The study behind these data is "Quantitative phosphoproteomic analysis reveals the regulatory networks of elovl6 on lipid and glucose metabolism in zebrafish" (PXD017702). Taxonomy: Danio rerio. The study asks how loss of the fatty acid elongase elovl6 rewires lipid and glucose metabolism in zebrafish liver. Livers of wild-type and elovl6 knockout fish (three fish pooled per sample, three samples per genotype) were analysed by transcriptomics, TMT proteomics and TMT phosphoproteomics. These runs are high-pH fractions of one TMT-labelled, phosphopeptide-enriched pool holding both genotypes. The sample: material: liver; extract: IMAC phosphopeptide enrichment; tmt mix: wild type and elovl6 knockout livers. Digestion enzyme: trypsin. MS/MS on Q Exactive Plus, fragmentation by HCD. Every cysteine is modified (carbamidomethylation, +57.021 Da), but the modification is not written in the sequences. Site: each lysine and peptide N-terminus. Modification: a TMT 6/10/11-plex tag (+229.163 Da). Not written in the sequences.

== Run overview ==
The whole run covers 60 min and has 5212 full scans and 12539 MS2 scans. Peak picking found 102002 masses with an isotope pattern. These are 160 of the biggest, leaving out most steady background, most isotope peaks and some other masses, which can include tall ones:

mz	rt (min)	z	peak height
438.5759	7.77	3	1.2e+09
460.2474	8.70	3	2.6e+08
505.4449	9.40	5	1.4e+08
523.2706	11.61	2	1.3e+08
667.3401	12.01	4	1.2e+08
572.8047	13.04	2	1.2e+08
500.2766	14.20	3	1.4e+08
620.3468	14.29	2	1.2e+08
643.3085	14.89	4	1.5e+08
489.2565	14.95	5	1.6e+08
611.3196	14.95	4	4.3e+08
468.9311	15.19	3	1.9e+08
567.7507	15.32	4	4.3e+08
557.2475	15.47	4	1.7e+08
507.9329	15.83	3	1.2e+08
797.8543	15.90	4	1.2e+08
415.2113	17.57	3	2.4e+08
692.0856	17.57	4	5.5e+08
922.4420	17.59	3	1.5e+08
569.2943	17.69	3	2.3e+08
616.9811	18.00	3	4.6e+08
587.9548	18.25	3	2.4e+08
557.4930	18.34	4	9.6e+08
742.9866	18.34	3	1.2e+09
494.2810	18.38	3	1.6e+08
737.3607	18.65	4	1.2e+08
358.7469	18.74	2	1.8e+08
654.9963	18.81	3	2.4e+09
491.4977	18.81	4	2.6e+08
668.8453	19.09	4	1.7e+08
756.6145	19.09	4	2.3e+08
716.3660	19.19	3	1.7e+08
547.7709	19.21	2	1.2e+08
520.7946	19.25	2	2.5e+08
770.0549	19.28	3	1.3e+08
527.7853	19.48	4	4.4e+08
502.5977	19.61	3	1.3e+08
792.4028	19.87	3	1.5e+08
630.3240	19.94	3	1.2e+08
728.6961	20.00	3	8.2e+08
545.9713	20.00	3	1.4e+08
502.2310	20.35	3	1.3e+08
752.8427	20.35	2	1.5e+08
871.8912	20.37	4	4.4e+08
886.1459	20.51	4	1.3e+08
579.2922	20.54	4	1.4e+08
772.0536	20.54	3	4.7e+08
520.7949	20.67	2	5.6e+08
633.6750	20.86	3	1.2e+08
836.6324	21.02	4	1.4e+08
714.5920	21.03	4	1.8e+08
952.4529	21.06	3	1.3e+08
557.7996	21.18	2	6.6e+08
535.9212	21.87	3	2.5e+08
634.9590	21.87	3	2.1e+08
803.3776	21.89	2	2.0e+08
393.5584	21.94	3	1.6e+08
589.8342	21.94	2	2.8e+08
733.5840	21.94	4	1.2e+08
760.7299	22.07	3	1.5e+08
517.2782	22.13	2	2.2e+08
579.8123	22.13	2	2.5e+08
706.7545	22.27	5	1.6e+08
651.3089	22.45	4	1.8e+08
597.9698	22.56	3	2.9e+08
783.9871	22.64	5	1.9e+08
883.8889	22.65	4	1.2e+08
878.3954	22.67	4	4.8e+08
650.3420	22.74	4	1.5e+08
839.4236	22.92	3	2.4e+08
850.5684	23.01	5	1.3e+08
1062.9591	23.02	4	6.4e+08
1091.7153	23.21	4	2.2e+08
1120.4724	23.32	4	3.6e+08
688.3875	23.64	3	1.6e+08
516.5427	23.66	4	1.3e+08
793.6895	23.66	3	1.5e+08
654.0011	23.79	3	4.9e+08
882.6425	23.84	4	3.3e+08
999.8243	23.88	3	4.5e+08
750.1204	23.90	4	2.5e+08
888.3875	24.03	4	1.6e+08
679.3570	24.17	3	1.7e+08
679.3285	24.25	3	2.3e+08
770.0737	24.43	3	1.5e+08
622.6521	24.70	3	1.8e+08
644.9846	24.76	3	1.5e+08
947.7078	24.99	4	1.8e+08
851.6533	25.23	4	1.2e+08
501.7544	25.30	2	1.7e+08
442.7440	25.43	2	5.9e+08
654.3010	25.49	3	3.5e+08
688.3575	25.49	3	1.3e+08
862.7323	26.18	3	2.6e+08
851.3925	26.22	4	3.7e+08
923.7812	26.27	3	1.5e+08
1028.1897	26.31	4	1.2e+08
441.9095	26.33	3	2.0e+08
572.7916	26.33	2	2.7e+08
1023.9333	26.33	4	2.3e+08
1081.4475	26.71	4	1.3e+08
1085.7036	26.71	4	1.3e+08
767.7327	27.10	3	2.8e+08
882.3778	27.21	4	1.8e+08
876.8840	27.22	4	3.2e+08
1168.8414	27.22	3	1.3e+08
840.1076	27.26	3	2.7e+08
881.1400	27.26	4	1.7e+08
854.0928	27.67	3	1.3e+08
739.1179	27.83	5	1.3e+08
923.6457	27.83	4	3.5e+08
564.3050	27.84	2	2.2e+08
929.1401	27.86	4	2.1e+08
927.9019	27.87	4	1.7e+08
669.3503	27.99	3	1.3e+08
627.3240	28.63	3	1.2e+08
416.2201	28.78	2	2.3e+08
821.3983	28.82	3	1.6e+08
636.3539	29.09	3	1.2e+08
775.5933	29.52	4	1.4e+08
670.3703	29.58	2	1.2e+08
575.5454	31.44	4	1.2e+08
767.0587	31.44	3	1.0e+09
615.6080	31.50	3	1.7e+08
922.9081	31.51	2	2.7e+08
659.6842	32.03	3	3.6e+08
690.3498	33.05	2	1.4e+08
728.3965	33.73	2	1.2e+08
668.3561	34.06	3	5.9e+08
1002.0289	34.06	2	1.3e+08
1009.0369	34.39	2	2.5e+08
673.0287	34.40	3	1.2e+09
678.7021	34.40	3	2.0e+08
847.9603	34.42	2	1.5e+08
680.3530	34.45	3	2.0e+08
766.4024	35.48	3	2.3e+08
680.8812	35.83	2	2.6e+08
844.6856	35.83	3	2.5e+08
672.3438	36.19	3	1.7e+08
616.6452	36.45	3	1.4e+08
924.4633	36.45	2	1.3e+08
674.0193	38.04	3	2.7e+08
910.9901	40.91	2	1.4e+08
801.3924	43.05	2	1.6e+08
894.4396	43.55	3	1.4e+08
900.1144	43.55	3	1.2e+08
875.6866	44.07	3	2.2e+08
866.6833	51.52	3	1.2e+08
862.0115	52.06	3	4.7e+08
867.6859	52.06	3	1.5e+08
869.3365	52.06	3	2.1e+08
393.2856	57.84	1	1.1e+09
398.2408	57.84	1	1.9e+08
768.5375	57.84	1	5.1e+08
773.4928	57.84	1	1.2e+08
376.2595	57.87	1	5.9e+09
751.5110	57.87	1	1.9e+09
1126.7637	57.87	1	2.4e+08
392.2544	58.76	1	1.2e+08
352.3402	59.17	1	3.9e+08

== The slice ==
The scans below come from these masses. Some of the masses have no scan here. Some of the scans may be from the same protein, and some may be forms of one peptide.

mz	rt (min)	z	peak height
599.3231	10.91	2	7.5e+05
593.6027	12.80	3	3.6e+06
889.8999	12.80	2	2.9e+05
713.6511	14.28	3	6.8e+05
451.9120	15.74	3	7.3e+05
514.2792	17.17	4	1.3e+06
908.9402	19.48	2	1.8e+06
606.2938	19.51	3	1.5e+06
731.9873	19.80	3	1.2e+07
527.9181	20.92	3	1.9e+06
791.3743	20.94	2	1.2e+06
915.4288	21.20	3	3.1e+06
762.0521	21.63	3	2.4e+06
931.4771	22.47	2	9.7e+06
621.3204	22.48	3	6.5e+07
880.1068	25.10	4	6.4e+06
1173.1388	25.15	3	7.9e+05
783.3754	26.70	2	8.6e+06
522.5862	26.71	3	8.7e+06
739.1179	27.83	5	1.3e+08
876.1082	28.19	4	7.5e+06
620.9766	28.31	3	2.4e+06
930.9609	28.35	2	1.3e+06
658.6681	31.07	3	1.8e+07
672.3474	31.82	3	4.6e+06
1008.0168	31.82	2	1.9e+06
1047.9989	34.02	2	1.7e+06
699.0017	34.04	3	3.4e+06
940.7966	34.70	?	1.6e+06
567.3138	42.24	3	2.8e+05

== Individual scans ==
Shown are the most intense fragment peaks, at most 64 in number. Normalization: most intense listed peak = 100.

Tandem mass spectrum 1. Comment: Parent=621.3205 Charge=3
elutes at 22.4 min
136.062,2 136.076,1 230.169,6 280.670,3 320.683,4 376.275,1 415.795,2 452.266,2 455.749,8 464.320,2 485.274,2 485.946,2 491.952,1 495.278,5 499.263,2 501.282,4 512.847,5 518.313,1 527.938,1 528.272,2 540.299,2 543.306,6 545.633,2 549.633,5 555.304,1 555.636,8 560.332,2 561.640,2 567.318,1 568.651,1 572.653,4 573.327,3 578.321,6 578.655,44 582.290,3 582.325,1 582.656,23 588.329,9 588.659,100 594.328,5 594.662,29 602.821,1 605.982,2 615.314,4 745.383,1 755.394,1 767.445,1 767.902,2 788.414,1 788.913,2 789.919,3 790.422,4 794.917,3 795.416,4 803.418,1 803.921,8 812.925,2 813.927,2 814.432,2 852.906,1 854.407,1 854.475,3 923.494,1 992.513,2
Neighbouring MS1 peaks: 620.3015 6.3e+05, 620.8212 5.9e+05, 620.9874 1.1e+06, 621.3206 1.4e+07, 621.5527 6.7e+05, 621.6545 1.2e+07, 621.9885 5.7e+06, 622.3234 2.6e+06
Match: SSRPPSS[+79.9663]SKEYV (confidence 0.50); else SSRPPS[+79.9663]SSKEYV (confidence 0.30); else SSRPPSSS[+79.9663]KEYV (confidence 0.05)
These differ only in where the modification sits.
Fragment assignments under the best match: 136.076 [Imm-Y], 230.169 [intact tag], 280.670 [b3++], 320.683 [b4-NH3++], 455.749 [b7-H3PO4++], 499.263 [b8-H3PO4++], 543.306 [b3-NH3+], 560.332 [b3+], 588.659 [p-H3PO4+++], 602.821 [y9-H3PO4++], 615.314 [p-H2O+++], 767.445 [y4+], 854.475 [y5+], 923.494 [y6-H3PO4+]

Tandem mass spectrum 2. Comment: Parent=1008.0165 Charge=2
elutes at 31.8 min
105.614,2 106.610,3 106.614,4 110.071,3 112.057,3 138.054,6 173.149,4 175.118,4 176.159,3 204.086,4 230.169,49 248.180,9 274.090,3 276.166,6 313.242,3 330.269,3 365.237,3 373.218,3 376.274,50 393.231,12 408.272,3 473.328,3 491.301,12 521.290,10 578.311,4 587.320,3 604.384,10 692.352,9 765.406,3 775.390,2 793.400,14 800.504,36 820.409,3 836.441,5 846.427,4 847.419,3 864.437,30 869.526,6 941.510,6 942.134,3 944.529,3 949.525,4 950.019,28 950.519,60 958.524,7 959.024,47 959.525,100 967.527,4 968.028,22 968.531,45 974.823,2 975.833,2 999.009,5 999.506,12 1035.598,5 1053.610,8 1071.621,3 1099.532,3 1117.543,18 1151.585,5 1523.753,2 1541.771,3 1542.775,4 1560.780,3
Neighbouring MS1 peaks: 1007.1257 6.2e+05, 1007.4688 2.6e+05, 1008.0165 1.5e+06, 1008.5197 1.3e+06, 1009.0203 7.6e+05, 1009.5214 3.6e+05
Match: YQGNTAPSS[+79.9663]PVLDK (confidence 0.95)
Fragment assignments: 230.169 [intact tag], 365.237 [a1+], 376.274 [y1+], 393.231 [b1+], 491.301 [y2+], 521.290 [b2+], 578.311 [b3+], 604.384 [y3+], 692.352 [b4+], 765.406 [a5+], 775.390 [b5-H2O+], 793.400 [b5+], 800.504 [y5+], 836.441 [a6+], 846.427 [b6-H2O+], 864.437 [b6+], 869.526 [y6-H3PO4+], 959.024 [p-H3PO4++], 959.525 [p-H3PO4++ M+1], 999.009 [p-H2O++], 999.506 [p-NH3++], 1053.610 [y8-H3PO4+], 1117.543 [b9-H3PO4+], 1151.585 [y8+], 1541.771 [b13-H3PO4+], 1542.775 [b13-H3PO4+ M+1]

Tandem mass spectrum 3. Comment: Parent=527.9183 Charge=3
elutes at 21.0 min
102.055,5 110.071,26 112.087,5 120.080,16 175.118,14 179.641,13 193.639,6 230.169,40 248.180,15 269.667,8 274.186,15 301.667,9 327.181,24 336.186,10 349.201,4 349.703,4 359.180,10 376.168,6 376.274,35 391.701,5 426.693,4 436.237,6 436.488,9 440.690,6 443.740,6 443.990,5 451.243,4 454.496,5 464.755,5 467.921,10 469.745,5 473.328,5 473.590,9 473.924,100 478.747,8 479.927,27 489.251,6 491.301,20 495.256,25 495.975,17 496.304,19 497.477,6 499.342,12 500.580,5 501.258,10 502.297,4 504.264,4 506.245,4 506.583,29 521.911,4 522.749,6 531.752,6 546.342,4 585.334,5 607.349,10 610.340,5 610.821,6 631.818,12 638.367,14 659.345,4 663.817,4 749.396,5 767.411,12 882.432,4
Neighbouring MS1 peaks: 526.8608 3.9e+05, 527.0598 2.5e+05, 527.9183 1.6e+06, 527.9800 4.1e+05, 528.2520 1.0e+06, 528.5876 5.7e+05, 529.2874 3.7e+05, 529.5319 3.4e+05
Match: RM[+15.9949]S[+79.9663]DEFDK (confidence 0.99)
Fragment assignments: 102.055 [Imm-E], 112.087 [Imm-R-NH3], 120.080 [Imm-F], 193.639 [b1++], 230.169 [intact tag], 301.667 [b3-H3PO4++], 359.180 [b4-H3PO4++], 376.274 [y1+], 491.301 [y2+], 495.256 [p-H3PO4+++], 506.583 [p-CH4SO+++], 521.911 [p-H2O+++], 638.367 [y3+], 749.396 [y4-H2O+], 767.411 [y4+], 882.432 [y5+]

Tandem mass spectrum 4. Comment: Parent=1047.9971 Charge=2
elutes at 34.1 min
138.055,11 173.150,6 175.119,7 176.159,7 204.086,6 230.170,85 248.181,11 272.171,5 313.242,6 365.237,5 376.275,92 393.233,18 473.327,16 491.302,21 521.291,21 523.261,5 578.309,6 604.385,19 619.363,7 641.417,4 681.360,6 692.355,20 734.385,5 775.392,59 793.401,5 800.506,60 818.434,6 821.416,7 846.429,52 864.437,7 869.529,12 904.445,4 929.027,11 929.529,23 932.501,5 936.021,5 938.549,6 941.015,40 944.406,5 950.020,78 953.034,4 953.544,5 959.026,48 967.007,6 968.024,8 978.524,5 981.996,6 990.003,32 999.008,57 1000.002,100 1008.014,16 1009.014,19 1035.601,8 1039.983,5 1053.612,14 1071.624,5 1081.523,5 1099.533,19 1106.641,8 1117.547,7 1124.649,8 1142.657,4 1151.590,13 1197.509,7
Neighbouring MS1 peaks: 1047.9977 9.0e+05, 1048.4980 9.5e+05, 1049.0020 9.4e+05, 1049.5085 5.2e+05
Compared with scan 2, the neutral mass is about 79.96 Da heavier. The peaks in common include scan 2's b2+, b3+, b4+, y1+, y2+, y3+, y5+ and y8+. Shifted by that mass: scan 2's b6+ to 944.406.
Match: YQGNT[+79.9663]APSS[+79.9663]PVLDK (confidence 0.95)
Fragment assignments: 230.170 [intact tag], 365.237 [a1+], 376.275 [y1+], 393.233 [b1+], 491.302 [y2+], 521.291 [b2+], 578.309 [b3+], 604.385 [y3+], 692.355 [b4+], 775.392 [b5-H3PO4+], 800.506 [y5+], 846.429 [b6-H3PO4+], 869.529 [y6-H3PO4+], 944.406 [b6+], 999.008 [p-H3PO4++], 1053.612 [y8-H3PO4+], 1124.649 [y9-H3PO4+], 1151.590 [y8+], 1197.509 [b9-H3PO4+]

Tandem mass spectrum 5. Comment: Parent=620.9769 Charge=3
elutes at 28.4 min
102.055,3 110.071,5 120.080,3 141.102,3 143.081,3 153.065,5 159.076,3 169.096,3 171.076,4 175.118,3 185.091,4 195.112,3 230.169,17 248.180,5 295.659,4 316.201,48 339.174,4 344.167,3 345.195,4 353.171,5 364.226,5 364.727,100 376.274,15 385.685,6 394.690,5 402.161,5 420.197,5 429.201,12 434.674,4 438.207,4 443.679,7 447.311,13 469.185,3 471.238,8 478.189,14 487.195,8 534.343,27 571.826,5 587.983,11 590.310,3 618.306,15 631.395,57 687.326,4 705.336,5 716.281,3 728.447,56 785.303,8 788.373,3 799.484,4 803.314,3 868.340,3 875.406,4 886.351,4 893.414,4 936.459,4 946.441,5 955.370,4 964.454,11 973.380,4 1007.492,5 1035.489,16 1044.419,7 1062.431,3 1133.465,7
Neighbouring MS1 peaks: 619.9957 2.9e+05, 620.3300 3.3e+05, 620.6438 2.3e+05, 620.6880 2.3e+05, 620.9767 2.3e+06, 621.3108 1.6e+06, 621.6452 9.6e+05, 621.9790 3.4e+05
Match: DGS[+79.9663]FSTSAAPPSAK (confidence 0.99)
Fragment assignments: 120.080 [Imm-F], 141.102 [internal AP-CO], 143.081 [internal AA], 159.076 [internal SA], 169.096 [internal AP], 185.091 [internal PS], 195.112 [internal PP], 230.169 [intact tag], 316.201 [y4++], 345.195 [b1+], 364.727 [y5++], 376.274 [y1+], 447.311 [y2+], 471.238 [b3-H3PO4+], 534.343 [y3+], 618.306 [b4-H3PO4+], 631.395 [y4+], 705.336 [b5-H3PO4+], 716.281 [b4+], 728.447 [y5+], 785.303 [b5-H2O+], 799.484 [y6+], 803.314 [b5+], 886.351 [b6-H2O+], 893.414 [b7-H3PO4+], 964.454 [b8-H3PO4+], 973.380 [b7-H2O+], 1035.489 [b9-H3PO4+], 1044.419 [b8-H2O+], 1062.431 [b8+], 1133.465 [b9+]

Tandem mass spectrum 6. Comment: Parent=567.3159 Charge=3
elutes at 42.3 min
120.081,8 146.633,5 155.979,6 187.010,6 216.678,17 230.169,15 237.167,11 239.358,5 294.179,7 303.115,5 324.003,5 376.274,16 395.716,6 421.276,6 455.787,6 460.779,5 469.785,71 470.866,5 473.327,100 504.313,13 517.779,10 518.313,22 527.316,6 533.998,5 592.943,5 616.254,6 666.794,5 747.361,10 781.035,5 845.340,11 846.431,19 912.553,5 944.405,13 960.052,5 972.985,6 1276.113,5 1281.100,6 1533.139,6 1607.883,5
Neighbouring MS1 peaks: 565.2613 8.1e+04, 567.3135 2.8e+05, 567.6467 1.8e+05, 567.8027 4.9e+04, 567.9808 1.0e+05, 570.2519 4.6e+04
Match: no peptide assigned

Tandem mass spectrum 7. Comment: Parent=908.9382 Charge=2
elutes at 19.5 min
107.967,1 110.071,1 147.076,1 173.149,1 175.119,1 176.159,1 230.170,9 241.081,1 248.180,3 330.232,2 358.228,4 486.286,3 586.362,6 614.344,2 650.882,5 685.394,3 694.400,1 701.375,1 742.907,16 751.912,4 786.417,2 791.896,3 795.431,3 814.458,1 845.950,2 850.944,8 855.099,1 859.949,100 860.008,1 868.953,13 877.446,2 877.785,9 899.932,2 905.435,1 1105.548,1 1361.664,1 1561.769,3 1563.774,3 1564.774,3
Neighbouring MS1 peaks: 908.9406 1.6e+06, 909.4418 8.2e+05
Match: QQQSLKES[+79.9663]DSE (confidence 0.95)
Fragment assignments: 230.170 [intact tag], 330.232 [a1+], 358.228 [b1+], 486.286 [b2+], 586.362 [b6++], 614.344 [b3+], 650.882 [b7++], 685.394 [b8-H3PO4++], 701.375 [b4+], 742.907 [b9-H3PO4++], 786.417 [b10-H3PO4++], 791.896 [b9++], 814.458 [b5+], 859.949 [p-H3PO4++], 899.932 [p-H2O++], 905.435 [y6-H3PO4+], 1105.548 [y8-H3PO4+], 1361.664 [y10-H3PO4+], 1564.774 [b9-H2O+]

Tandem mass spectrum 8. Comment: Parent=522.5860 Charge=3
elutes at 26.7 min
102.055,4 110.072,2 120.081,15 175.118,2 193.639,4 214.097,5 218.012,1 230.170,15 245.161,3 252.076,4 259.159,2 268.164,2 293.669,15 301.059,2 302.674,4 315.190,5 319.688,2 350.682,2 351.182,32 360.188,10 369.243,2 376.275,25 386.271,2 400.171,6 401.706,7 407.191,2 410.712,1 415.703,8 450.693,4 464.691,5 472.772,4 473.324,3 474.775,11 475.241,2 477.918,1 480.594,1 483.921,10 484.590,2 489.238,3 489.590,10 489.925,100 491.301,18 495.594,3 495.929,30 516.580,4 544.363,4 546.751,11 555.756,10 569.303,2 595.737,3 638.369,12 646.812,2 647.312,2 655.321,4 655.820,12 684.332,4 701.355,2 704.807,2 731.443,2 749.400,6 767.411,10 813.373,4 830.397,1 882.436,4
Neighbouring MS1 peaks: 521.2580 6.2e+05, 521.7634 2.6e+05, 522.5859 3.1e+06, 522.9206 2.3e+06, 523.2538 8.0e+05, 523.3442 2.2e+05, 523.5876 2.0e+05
Relative to scan 3, this peptide measures about 16.00 Da lighter. Recurring here: scan 3's b1++, y1+, y2+, y3+, y4+ and y5+.
Match: RMS[+79.9663]DEFDK (confidence 0.99)
Fragment assignments: 102.055 [Imm-E], 120.081 [Imm-F], 193.639 [b1++], 230.170 [intact tag], 259.159 [b2++], 293.669 [b3-H3PO4++], 319.688 [y3++], 351.182 [b4-H3PO4++], 376.275 [y1+], 386.271 [b1+], 400.171 [b4++], 415.703 [b5-H3PO4++], 464.691 [b5++], 489.238 [b6-H3PO4++], 489.925 [p-H3PO4+++], 491.301 [y2+], 516.580 [p-H2O+++], 546.751 [b7-H3PO4++], 595.737 [b7++], 638.369 [y3+], 701.355 [b4-H3PO4+], 749.400 [y4-H2O+], 767.411 [y4+], 830.397 [b5-H3PO4+], 882.436 [y5+]

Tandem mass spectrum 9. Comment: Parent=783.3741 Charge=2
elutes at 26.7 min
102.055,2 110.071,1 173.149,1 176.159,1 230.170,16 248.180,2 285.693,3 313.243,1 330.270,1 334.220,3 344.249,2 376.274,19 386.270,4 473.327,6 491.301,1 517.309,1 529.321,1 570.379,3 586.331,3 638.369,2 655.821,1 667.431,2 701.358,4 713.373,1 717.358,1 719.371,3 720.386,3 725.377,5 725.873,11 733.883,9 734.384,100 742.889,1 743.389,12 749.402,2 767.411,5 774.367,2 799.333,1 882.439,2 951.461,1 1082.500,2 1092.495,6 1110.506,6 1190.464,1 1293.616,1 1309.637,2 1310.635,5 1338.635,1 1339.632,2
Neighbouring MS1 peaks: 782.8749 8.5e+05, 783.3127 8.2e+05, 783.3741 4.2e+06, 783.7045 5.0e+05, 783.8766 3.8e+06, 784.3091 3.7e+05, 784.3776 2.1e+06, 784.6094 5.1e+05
Same neutral mass as scan 8, in a different charge state and at about the same time. Recurring here: that scan's b1+, y1+, y2+, y3+, y4+ and y5+.
Match: RMS[+79.9663]DEFDK (confidence 0.99)
Fragment assignments: 102.055 [Imm-E], 230.170 [intact tag], 376.274 [y1+], 386.270 [b1+], 491.301 [y2+], 517.309 [b2+], 586.331 [b3-H3PO4+], 638.369 [y3+], 701.358 [b4-H3PO4+], 734.384 [p-H3PO4++], 749.402 [y4-H2O+], 767.411 [y4+], 774.367 [p-H2O++], 799.333 [b4+], 882.439 [y5+], 951.461 [y6-H3PO4+], 1082.500 [y7-H3PO4+], 1092.495 [b7-H3PO4+], 1190.464 [b7+]

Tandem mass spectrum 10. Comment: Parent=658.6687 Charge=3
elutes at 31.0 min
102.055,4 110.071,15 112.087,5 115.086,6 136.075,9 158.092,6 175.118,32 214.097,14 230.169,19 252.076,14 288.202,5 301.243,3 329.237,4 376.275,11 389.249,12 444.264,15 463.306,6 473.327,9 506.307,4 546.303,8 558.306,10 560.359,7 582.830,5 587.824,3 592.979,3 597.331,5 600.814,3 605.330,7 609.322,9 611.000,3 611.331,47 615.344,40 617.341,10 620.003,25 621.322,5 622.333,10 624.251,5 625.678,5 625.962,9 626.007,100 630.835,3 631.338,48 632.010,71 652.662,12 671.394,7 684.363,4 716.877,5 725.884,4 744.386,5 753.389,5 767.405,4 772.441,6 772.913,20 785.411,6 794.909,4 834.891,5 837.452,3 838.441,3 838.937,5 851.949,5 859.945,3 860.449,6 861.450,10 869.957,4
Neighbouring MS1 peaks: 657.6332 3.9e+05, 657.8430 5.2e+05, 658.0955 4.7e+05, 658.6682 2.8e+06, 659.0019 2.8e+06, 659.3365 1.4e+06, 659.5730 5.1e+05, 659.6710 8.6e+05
Match: VDNLTYRTS[+79.9663]PETLR (confidence 0.95)
Fragment assignments: 102.055 [Imm-E], 112.087 [Imm-R-NH3], 136.075 [Imm-Y], 158.092 [y1-NH3+], 175.118 [y1+], 230.169 [intact tag], 288.202 [y2+], 301.243 [a1+], 329.237 [b1+], 389.249 [y3+], 444.264 [b2+], 546.303 [b7++], 558.306 [b3+], 587.824 [b8-H2O++], 597.331 [y5-H2O+], 615.344 [y5+], 626.007 [p-H3PO4+++], 631.338 [b9-H3PO4++], 652.662 [p-H2O+++], 671.394 [b4+], 684.363 [y6-H3PO4+], 716.877 [y12-H3PO4++], 744.386 [b11-H3PO4++], 772.441 [b5+], 785.411 [y7-H3PO4+], 794.909 [b12-H3PO4++], 834.891 [b12-H2O++]

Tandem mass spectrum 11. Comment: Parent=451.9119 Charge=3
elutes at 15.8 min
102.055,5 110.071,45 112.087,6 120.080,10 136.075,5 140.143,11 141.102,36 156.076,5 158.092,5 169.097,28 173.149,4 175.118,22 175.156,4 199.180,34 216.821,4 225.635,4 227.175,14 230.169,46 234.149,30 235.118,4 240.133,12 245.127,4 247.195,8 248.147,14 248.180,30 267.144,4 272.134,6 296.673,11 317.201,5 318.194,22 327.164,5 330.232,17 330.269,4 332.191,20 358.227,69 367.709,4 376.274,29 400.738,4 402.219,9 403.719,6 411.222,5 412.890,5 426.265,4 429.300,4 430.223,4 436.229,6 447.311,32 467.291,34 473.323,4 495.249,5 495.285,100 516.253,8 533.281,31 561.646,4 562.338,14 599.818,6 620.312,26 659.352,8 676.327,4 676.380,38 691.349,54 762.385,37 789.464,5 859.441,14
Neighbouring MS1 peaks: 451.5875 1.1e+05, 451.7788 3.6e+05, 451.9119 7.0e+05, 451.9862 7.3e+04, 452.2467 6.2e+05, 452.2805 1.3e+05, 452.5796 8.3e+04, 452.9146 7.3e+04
Match: QHPAASPFNR (confidence 0.99)
Fragment assignments: 110.071 [Imm-H], 112.087 [Imm-R-NH3], 120.080 [Imm-F], 141.102 [internal PA-CO], 158.092 [y1-NH3+], 169.097 [internal PA], 175.118 [y1+], 230.169 [intact tag], 235.118 [internal HP], 240.133 [internal PAA], 245.127 [internal PF], 248.147 [b2++], 267.144 [y4++], 272.134 [y2-NH3+], 296.673 [b3++], 327.164 [internal PAAS], 330.232 [a1+], 332.191 [b4++], 358.227 [b1+], 367.709 [b5++], 402.219 [b6-H2O++], 411.222 [b6++], 430.223 [y8++], 436.229 [y3+], 467.291 [a2+], 495.285 [b2+], 516.253 [y4-NH3+], 533.281 [y4+], 620.312 [y5+], 691.349 [y6+], 762.385 [y7+], 859.441 [y8+]

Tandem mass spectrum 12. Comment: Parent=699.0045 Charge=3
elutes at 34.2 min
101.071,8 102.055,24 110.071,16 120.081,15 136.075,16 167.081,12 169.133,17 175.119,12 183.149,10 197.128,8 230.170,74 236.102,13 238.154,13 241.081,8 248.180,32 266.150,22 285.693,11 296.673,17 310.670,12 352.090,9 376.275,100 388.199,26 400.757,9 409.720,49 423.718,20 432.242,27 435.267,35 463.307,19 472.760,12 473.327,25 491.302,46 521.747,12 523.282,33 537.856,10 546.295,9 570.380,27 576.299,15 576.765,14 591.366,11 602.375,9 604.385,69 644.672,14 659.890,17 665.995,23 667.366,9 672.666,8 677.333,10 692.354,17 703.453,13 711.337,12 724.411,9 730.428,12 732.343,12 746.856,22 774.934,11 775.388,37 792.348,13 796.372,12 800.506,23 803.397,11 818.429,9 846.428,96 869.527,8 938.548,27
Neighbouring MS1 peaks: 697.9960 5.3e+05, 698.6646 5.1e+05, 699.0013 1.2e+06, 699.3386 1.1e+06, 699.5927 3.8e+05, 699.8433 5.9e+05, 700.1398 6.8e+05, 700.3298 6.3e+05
The same neutral mass as scan 4, at another charge and at about the same time. Shared peaks include scan 4's b4+, y1+, y2+, y3+ and y5+.
Match: YQGNT[+79.9663]APSS[+79.9663]PVLDK (confidence 0.95)
Fragment assignments: 101.071 [Imm-Q], 136.075 [Imm-Y], 230.170 [intact tag], 352.090 [internal PSS[+79.9663]], 376.275 [y1+], 400.757 [y5++], 435.267 [y6-H3PO4++], 491.302 [y2+], 576.299 [y8++], 604.385 [y3+], 692.354 [b4+], 703.453 [y4+], 775.388 [b5-H3PO4+], 800.506 [y5+], 846.428 [b6-H3PO4+], 869.527 [y6-H3PO4+]

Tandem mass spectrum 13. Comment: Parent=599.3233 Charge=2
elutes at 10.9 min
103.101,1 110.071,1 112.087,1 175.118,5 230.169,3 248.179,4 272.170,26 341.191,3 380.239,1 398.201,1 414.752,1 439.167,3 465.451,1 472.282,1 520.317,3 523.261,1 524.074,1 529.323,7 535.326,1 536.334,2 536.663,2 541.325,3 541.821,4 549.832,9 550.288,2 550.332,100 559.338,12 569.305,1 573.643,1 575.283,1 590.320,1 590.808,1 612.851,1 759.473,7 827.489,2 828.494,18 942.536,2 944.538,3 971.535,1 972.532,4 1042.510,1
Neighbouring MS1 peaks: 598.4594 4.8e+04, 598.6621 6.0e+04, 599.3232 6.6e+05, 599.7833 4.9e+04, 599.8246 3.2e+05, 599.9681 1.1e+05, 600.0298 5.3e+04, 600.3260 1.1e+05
Match: no confident match

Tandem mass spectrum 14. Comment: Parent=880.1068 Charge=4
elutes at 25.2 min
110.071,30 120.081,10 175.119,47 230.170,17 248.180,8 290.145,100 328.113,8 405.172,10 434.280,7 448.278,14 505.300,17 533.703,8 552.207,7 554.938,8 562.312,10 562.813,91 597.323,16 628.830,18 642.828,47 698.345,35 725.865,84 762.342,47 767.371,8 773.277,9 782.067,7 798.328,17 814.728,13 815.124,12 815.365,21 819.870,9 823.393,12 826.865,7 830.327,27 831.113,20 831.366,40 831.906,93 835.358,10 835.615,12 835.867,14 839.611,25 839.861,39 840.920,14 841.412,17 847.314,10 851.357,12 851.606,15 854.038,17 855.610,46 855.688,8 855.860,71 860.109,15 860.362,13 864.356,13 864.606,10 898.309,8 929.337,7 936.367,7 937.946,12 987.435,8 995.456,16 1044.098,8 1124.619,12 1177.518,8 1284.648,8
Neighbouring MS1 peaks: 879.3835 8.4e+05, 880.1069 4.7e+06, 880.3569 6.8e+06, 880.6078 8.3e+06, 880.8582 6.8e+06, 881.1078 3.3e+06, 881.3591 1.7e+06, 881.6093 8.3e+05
Match: NKGHNDCPS[+79.9663]PDPDDCFGHS[+79.9663]PLM[+15.9949]DDR (confidence 0.99)
Fragment assignments: 110.071 [Imm-H], 120.081 [Imm-F], 175.119 [y1+], 230.170 [intact tag], 290.145 [y2+], 328.113 [internal DPD], 405.172 [y3+], 448.278 [b4++], 505.300 [b5++], 533.703 [y8++], 552.207 [y4+], 562.813 [b6++], 642.828 [b7++], 698.345 [y6-CH4SO+], 725.865 [b9-H3PO4++], 762.342 [y6+], 773.277 [y12++], 830.327 [y14-H3PO4++], 831.366 [y7-H3PO4+], 831.906 [b11-H3PO4++], 855.610 [p-H3PO4++++], 855.860 [p-H3PO4++++ M+1], 929.337 [y7+], 936.367 [y16-H3PO4++], 937.946 [b13-H3PO4++], 995.456 [b14-H3PO4++], 1124.619 [b6+], 1177.518 [b17-H3PO4++], 1284.648 [b7+]

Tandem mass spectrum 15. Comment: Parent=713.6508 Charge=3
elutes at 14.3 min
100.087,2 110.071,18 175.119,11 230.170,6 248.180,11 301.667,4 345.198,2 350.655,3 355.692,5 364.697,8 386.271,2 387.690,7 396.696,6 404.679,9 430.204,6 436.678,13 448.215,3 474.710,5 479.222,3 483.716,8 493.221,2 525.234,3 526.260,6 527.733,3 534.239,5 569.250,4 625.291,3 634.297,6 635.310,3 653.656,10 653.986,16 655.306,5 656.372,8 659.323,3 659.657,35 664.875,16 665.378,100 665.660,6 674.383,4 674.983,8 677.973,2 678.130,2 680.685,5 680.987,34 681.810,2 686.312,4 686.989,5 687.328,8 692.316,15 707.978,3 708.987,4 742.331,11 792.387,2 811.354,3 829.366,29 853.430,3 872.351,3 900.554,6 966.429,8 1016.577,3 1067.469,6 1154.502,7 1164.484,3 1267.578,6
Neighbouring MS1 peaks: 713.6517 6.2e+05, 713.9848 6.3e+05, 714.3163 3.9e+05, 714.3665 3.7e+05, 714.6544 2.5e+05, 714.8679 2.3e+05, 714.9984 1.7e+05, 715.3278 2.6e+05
Match: RM[+15.9949]S[+79.9663]GDISTHSSETSYR (confidence 0.99)
Fragment assignments: 110.071 [Imm-H], 175.119 [y1+], 230.170 [intact tag], 301.667 [b3-H3PO4++], 350.655 [b3++], 386.271 [b1+], 387.690 [b5-H3PO4++], 436.678 [b5++], 474.710 [y8-H2O++], 483.716 [y8++], 493.221 [b6++], 525.234 [y9-H2O++], 526.260 [y4+], 527.733 [b7-H2O++], 534.239 [y9++], 625.291 [y11-H2O++], 634.297 [y11++], 655.306 [y5+], 680.987 [p-H3PO4+++], 692.316 [p-CH4SO+++], 707.978 [p-NH3+++], 742.331 [y6+], 811.354 [y7-H2O+], 829.366 [y7+], 872.351 [b5+], 966.429 [y8+], 1067.469 [y9+], 1154.502 [y10+], 1267.578 [y11+]

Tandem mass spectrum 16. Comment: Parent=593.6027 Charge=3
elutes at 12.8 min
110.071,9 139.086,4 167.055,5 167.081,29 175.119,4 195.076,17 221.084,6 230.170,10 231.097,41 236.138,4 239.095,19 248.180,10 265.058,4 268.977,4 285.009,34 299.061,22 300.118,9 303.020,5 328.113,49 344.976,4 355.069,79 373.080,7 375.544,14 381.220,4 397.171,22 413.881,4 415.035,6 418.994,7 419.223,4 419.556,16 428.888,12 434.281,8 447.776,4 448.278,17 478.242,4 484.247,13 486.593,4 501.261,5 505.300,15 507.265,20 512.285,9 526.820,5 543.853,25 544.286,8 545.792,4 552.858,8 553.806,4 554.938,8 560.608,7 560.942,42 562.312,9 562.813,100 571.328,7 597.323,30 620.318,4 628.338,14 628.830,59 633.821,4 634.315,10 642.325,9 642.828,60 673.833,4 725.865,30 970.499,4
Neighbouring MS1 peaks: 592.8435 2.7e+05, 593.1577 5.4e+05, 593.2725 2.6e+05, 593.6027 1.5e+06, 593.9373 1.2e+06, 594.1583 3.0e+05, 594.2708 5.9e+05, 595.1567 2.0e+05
Compared with scan 14, the neutral mass is about 1738.61 Da lighter. Shared peaks include scan 14's b4++, b5++, b6++ and b7++.
Match: NKGHNDCPS[+79.9663]PD (confidence 0.99)
Fragment assignments: 110.071 [Imm-H], 230.170 [intact tag], 231.097 [y2+], 300.118 [y3-H3PO4+], 397.171 [y4-H3PO4+], 448.278 [b4++], 505.300 [b5++], 553.806 [b6-H2O++], 560.942 [p-H3PO4+++], 562.813 [b6++], 633.821 [b7-H2O++], 634.315 [b7-NH3++], 642.828 [b7++], 725.865 [b9-H3PO4++]

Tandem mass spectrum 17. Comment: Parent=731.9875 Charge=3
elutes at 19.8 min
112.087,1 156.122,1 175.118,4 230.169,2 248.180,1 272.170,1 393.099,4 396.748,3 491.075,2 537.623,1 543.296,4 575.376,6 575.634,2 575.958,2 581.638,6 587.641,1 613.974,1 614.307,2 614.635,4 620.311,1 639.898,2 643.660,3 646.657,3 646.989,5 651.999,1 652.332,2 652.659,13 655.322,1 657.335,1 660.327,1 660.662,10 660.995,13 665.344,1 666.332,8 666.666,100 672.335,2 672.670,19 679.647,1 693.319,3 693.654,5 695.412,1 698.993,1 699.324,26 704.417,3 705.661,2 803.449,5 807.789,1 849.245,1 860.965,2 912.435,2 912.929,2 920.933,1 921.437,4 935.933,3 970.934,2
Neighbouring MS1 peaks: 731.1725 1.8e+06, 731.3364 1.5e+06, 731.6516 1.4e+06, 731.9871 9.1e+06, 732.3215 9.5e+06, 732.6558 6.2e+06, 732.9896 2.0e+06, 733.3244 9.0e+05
Match: no reliable match

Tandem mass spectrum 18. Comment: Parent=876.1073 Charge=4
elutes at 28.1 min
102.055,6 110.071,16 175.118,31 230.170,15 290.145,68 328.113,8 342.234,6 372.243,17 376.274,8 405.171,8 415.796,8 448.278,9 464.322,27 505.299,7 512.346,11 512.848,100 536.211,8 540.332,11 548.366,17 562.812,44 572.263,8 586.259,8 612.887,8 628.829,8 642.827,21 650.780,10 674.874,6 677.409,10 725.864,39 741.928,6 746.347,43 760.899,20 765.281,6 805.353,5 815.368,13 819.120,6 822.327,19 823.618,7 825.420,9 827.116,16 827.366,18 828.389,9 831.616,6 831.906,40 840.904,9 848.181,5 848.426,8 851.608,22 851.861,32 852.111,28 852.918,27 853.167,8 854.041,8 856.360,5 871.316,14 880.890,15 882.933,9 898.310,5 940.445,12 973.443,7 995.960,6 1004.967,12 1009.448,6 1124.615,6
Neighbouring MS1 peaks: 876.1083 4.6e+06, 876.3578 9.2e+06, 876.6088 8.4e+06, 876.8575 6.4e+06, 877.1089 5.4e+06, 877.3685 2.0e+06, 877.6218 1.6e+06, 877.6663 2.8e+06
Compared with scan 14, the neutral mass is about 16.00 Da lighter. Shared peaks include that scan's b4++, b5++, b6+, b6++, b7++, y1+, y2+ and y3+. Moved by the same mass, divided by the ion's charge: that scan's y4+ to 536.211, y6+ to 746.347, y12++ to 765.281.
Match: NKGHNDCPS[+79.9663]PDPDDCFGHS[+79.9663]PLMDDR (confidence 0.99)
Fragment assignments: 110.071 [Imm-H], 175.118 [y1+], 230.170 [intact tag], 290.145 [y2+], 328.113 [internal DPD], 342.234 [b2-H2O++], 405.171 [y3+], 448.278 [b4++], 505.299 [b5++], 536.211 [y4+], 562.812 [b6++], 642.827 [b7++], 725.864 [b9-H3PO4++], 746.347 [y6+], 765.281 [y12++], 815.368 [y7-H3PO4+], 822.327 [y14-H3PO4++], 831.616 [y20+++], 831.906 [b11-H3PO4++], 851.608 [p-H3PO4++++], 851.861 [p-H3PO4++++ M+1], 852.111 [p-H3PO4++++ M+2], 871.316 [y14++], 880.890 [b11++], 1009.448 [y9-H3PO4+], 1124.615 [b6+]

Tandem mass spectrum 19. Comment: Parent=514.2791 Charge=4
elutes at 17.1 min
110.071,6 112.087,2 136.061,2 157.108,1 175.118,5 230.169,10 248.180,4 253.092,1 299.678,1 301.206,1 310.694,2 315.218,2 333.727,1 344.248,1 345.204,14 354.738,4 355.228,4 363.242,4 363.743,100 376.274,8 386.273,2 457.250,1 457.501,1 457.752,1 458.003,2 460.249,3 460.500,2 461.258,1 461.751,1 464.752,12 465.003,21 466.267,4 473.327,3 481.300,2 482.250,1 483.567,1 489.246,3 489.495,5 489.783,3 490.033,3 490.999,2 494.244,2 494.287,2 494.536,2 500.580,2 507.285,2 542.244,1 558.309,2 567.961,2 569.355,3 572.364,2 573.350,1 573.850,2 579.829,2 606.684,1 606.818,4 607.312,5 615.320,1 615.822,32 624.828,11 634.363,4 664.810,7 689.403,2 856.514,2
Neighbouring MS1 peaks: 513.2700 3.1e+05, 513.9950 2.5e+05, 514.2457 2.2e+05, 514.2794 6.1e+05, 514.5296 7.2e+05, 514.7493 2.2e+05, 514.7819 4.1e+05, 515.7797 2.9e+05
Match: RPHS[+79.9663]PSLEDPPKR (confidence 0.99)
Fragment assignments: 110.071 [Imm-H], 112.087 [Imm-R-NH3], 157.108 [y1-H2O+], 175.118 [y1+], 230.169 [intact tag], 310.694 [b3++], 315.218 [y3++], 345.204 [b4-H3PO4++], 355.228 [y4-NH3++], 363.743 [y4++], 386.273 [b1+], 489.783 [p-H3PO4++++], 490.033 [p-H3PO4++++ M+1], 542.244 [internal PSLED], 558.309 [b8-H3PO4++], 615.822 [b9-H3PO4++], 634.363 [y9++], 664.810 [b9++], 689.403 [b4-H3PO4+]

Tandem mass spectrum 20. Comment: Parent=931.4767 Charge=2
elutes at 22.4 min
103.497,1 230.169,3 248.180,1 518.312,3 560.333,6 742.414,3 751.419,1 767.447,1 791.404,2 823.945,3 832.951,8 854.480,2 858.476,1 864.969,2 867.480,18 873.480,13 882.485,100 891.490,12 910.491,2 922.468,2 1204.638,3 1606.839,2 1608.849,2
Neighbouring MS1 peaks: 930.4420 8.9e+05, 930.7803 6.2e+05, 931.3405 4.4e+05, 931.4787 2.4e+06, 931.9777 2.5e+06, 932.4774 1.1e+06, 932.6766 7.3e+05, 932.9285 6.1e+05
Match: SSRPPSS[+79.9663]SKEYV (confidence 0.45); else SSRPPS[+79.9663]SSKEYV (confidence 0.40)
These differ only in where the modification sits.
Fragment assignments under the best match: 230.169 [intact tag], 560.333 [b3+], 742.414 [b10-H3PO4++], 767.447 [y4+], 791.404 [b10++], 823.945 [b11-H3PO4++], 854.480 [y5+], 882.485 [p-H3PO4++], 910.491 [b7-H3PO4+], 922.468 [p-H2O++], 1204.638 [y9-H3PO4+]

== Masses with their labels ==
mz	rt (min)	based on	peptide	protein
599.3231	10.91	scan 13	unknown	-
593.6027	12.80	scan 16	NKGHNDCPS[+79.9663]PD	mef2aa
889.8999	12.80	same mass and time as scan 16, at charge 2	NKGHNDCPS[+79.9663]PD	mef2aa
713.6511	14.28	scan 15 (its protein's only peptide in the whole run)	RM[+15.9949]S[+79.9663]GDISTHSSETSYR	matr3l1.2 (rests on one peptide)
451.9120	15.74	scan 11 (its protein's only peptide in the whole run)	QHPAASPFNR	tmem54b (rests on one peptide)
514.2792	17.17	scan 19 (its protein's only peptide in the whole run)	RPHS[+79.9663]PSLEDPPKR	papolg (rests on one peptide)
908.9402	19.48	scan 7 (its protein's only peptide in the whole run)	QQQSLKES[+79.9663]DSE	mrpl9 (rests on one peptide)
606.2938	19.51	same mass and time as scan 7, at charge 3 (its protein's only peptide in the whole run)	QQQSLKES[+79.9663]DSE	mrpl9 (rests on one peptide)
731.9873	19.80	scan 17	unknown	-
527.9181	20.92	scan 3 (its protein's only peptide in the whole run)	RM[+15.9949]S[+79.9663]DEFDK	badb (rests on one peptide)
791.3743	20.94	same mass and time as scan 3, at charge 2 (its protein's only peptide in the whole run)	RM[+15.9949]S[+79.9663]DEFDK	badb (rests on one peptide)
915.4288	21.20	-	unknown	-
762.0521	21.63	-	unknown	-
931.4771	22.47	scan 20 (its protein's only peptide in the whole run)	SSRPPSS[+79.9663]SKEYV (site uncertain)	cldn7b (rests on one peptide)
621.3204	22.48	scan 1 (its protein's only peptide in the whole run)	SSRPPSS[+79.9663]SKEYV (site uncertain)	cldn7b (rests on one peptide)
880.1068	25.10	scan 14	NKGHNDCPS[+79.9663]PDPDDCFGHS[+79.9663]PLM[+15.9949]DDR	mef2aa
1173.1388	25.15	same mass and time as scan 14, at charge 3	NKGHNDCPS[+79.9663]PDPDDCFGHS[+79.9663]PLM[+15.9949]DDR	mef2aa
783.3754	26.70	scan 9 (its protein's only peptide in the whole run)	RMS[+79.9663]DEFDK	badb (rests on one peptide)
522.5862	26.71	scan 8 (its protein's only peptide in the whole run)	RMS[+79.9663]DEFDK	badb (rests on one peptide)
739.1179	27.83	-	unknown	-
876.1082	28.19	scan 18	NKGHNDCPS[+79.9663]PDPDDCFGHS[+79.9663]PLMDDR	mef2aa
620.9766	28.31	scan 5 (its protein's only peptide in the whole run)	DGS[+79.9663]FSTSAAPPSAK	eloa (rests on one peptide)
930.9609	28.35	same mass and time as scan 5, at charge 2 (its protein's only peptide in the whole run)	DGS[+79.9663]FSTSAAPPSAK	eloa (rests on one peptide)
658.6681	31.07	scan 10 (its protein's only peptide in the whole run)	VDNLTYRTS[+79.9663]PETLR	srsf2a (rests on one peptide)
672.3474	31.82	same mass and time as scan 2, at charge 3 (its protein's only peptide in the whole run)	YQGNTAPSS[+79.9663]PVLDK	dennd1a (rests on one peptide)
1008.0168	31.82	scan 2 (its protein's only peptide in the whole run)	YQGNTAPSS[+79.9663]PVLDK	dennd1a (rests on one peptide)
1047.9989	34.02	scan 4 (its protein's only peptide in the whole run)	YQGNT[+79.9663]APSS[+79.9663]PVLDK	dennd1a (rests on one peptide)
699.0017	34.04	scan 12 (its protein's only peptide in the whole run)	YQGNT[+79.9663]APSS[+79.9663]PVLDK	dennd1a (rests on one peptide)
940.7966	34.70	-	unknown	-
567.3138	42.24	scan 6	unknown	-

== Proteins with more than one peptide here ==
- Scans 14, 16 and 18: 2 peptides of Myocyte enhancer factor 2aa isoform X1 (mef2aa, A0AB32T6Z3). These scans cover residues 90-114 of its 513 residues.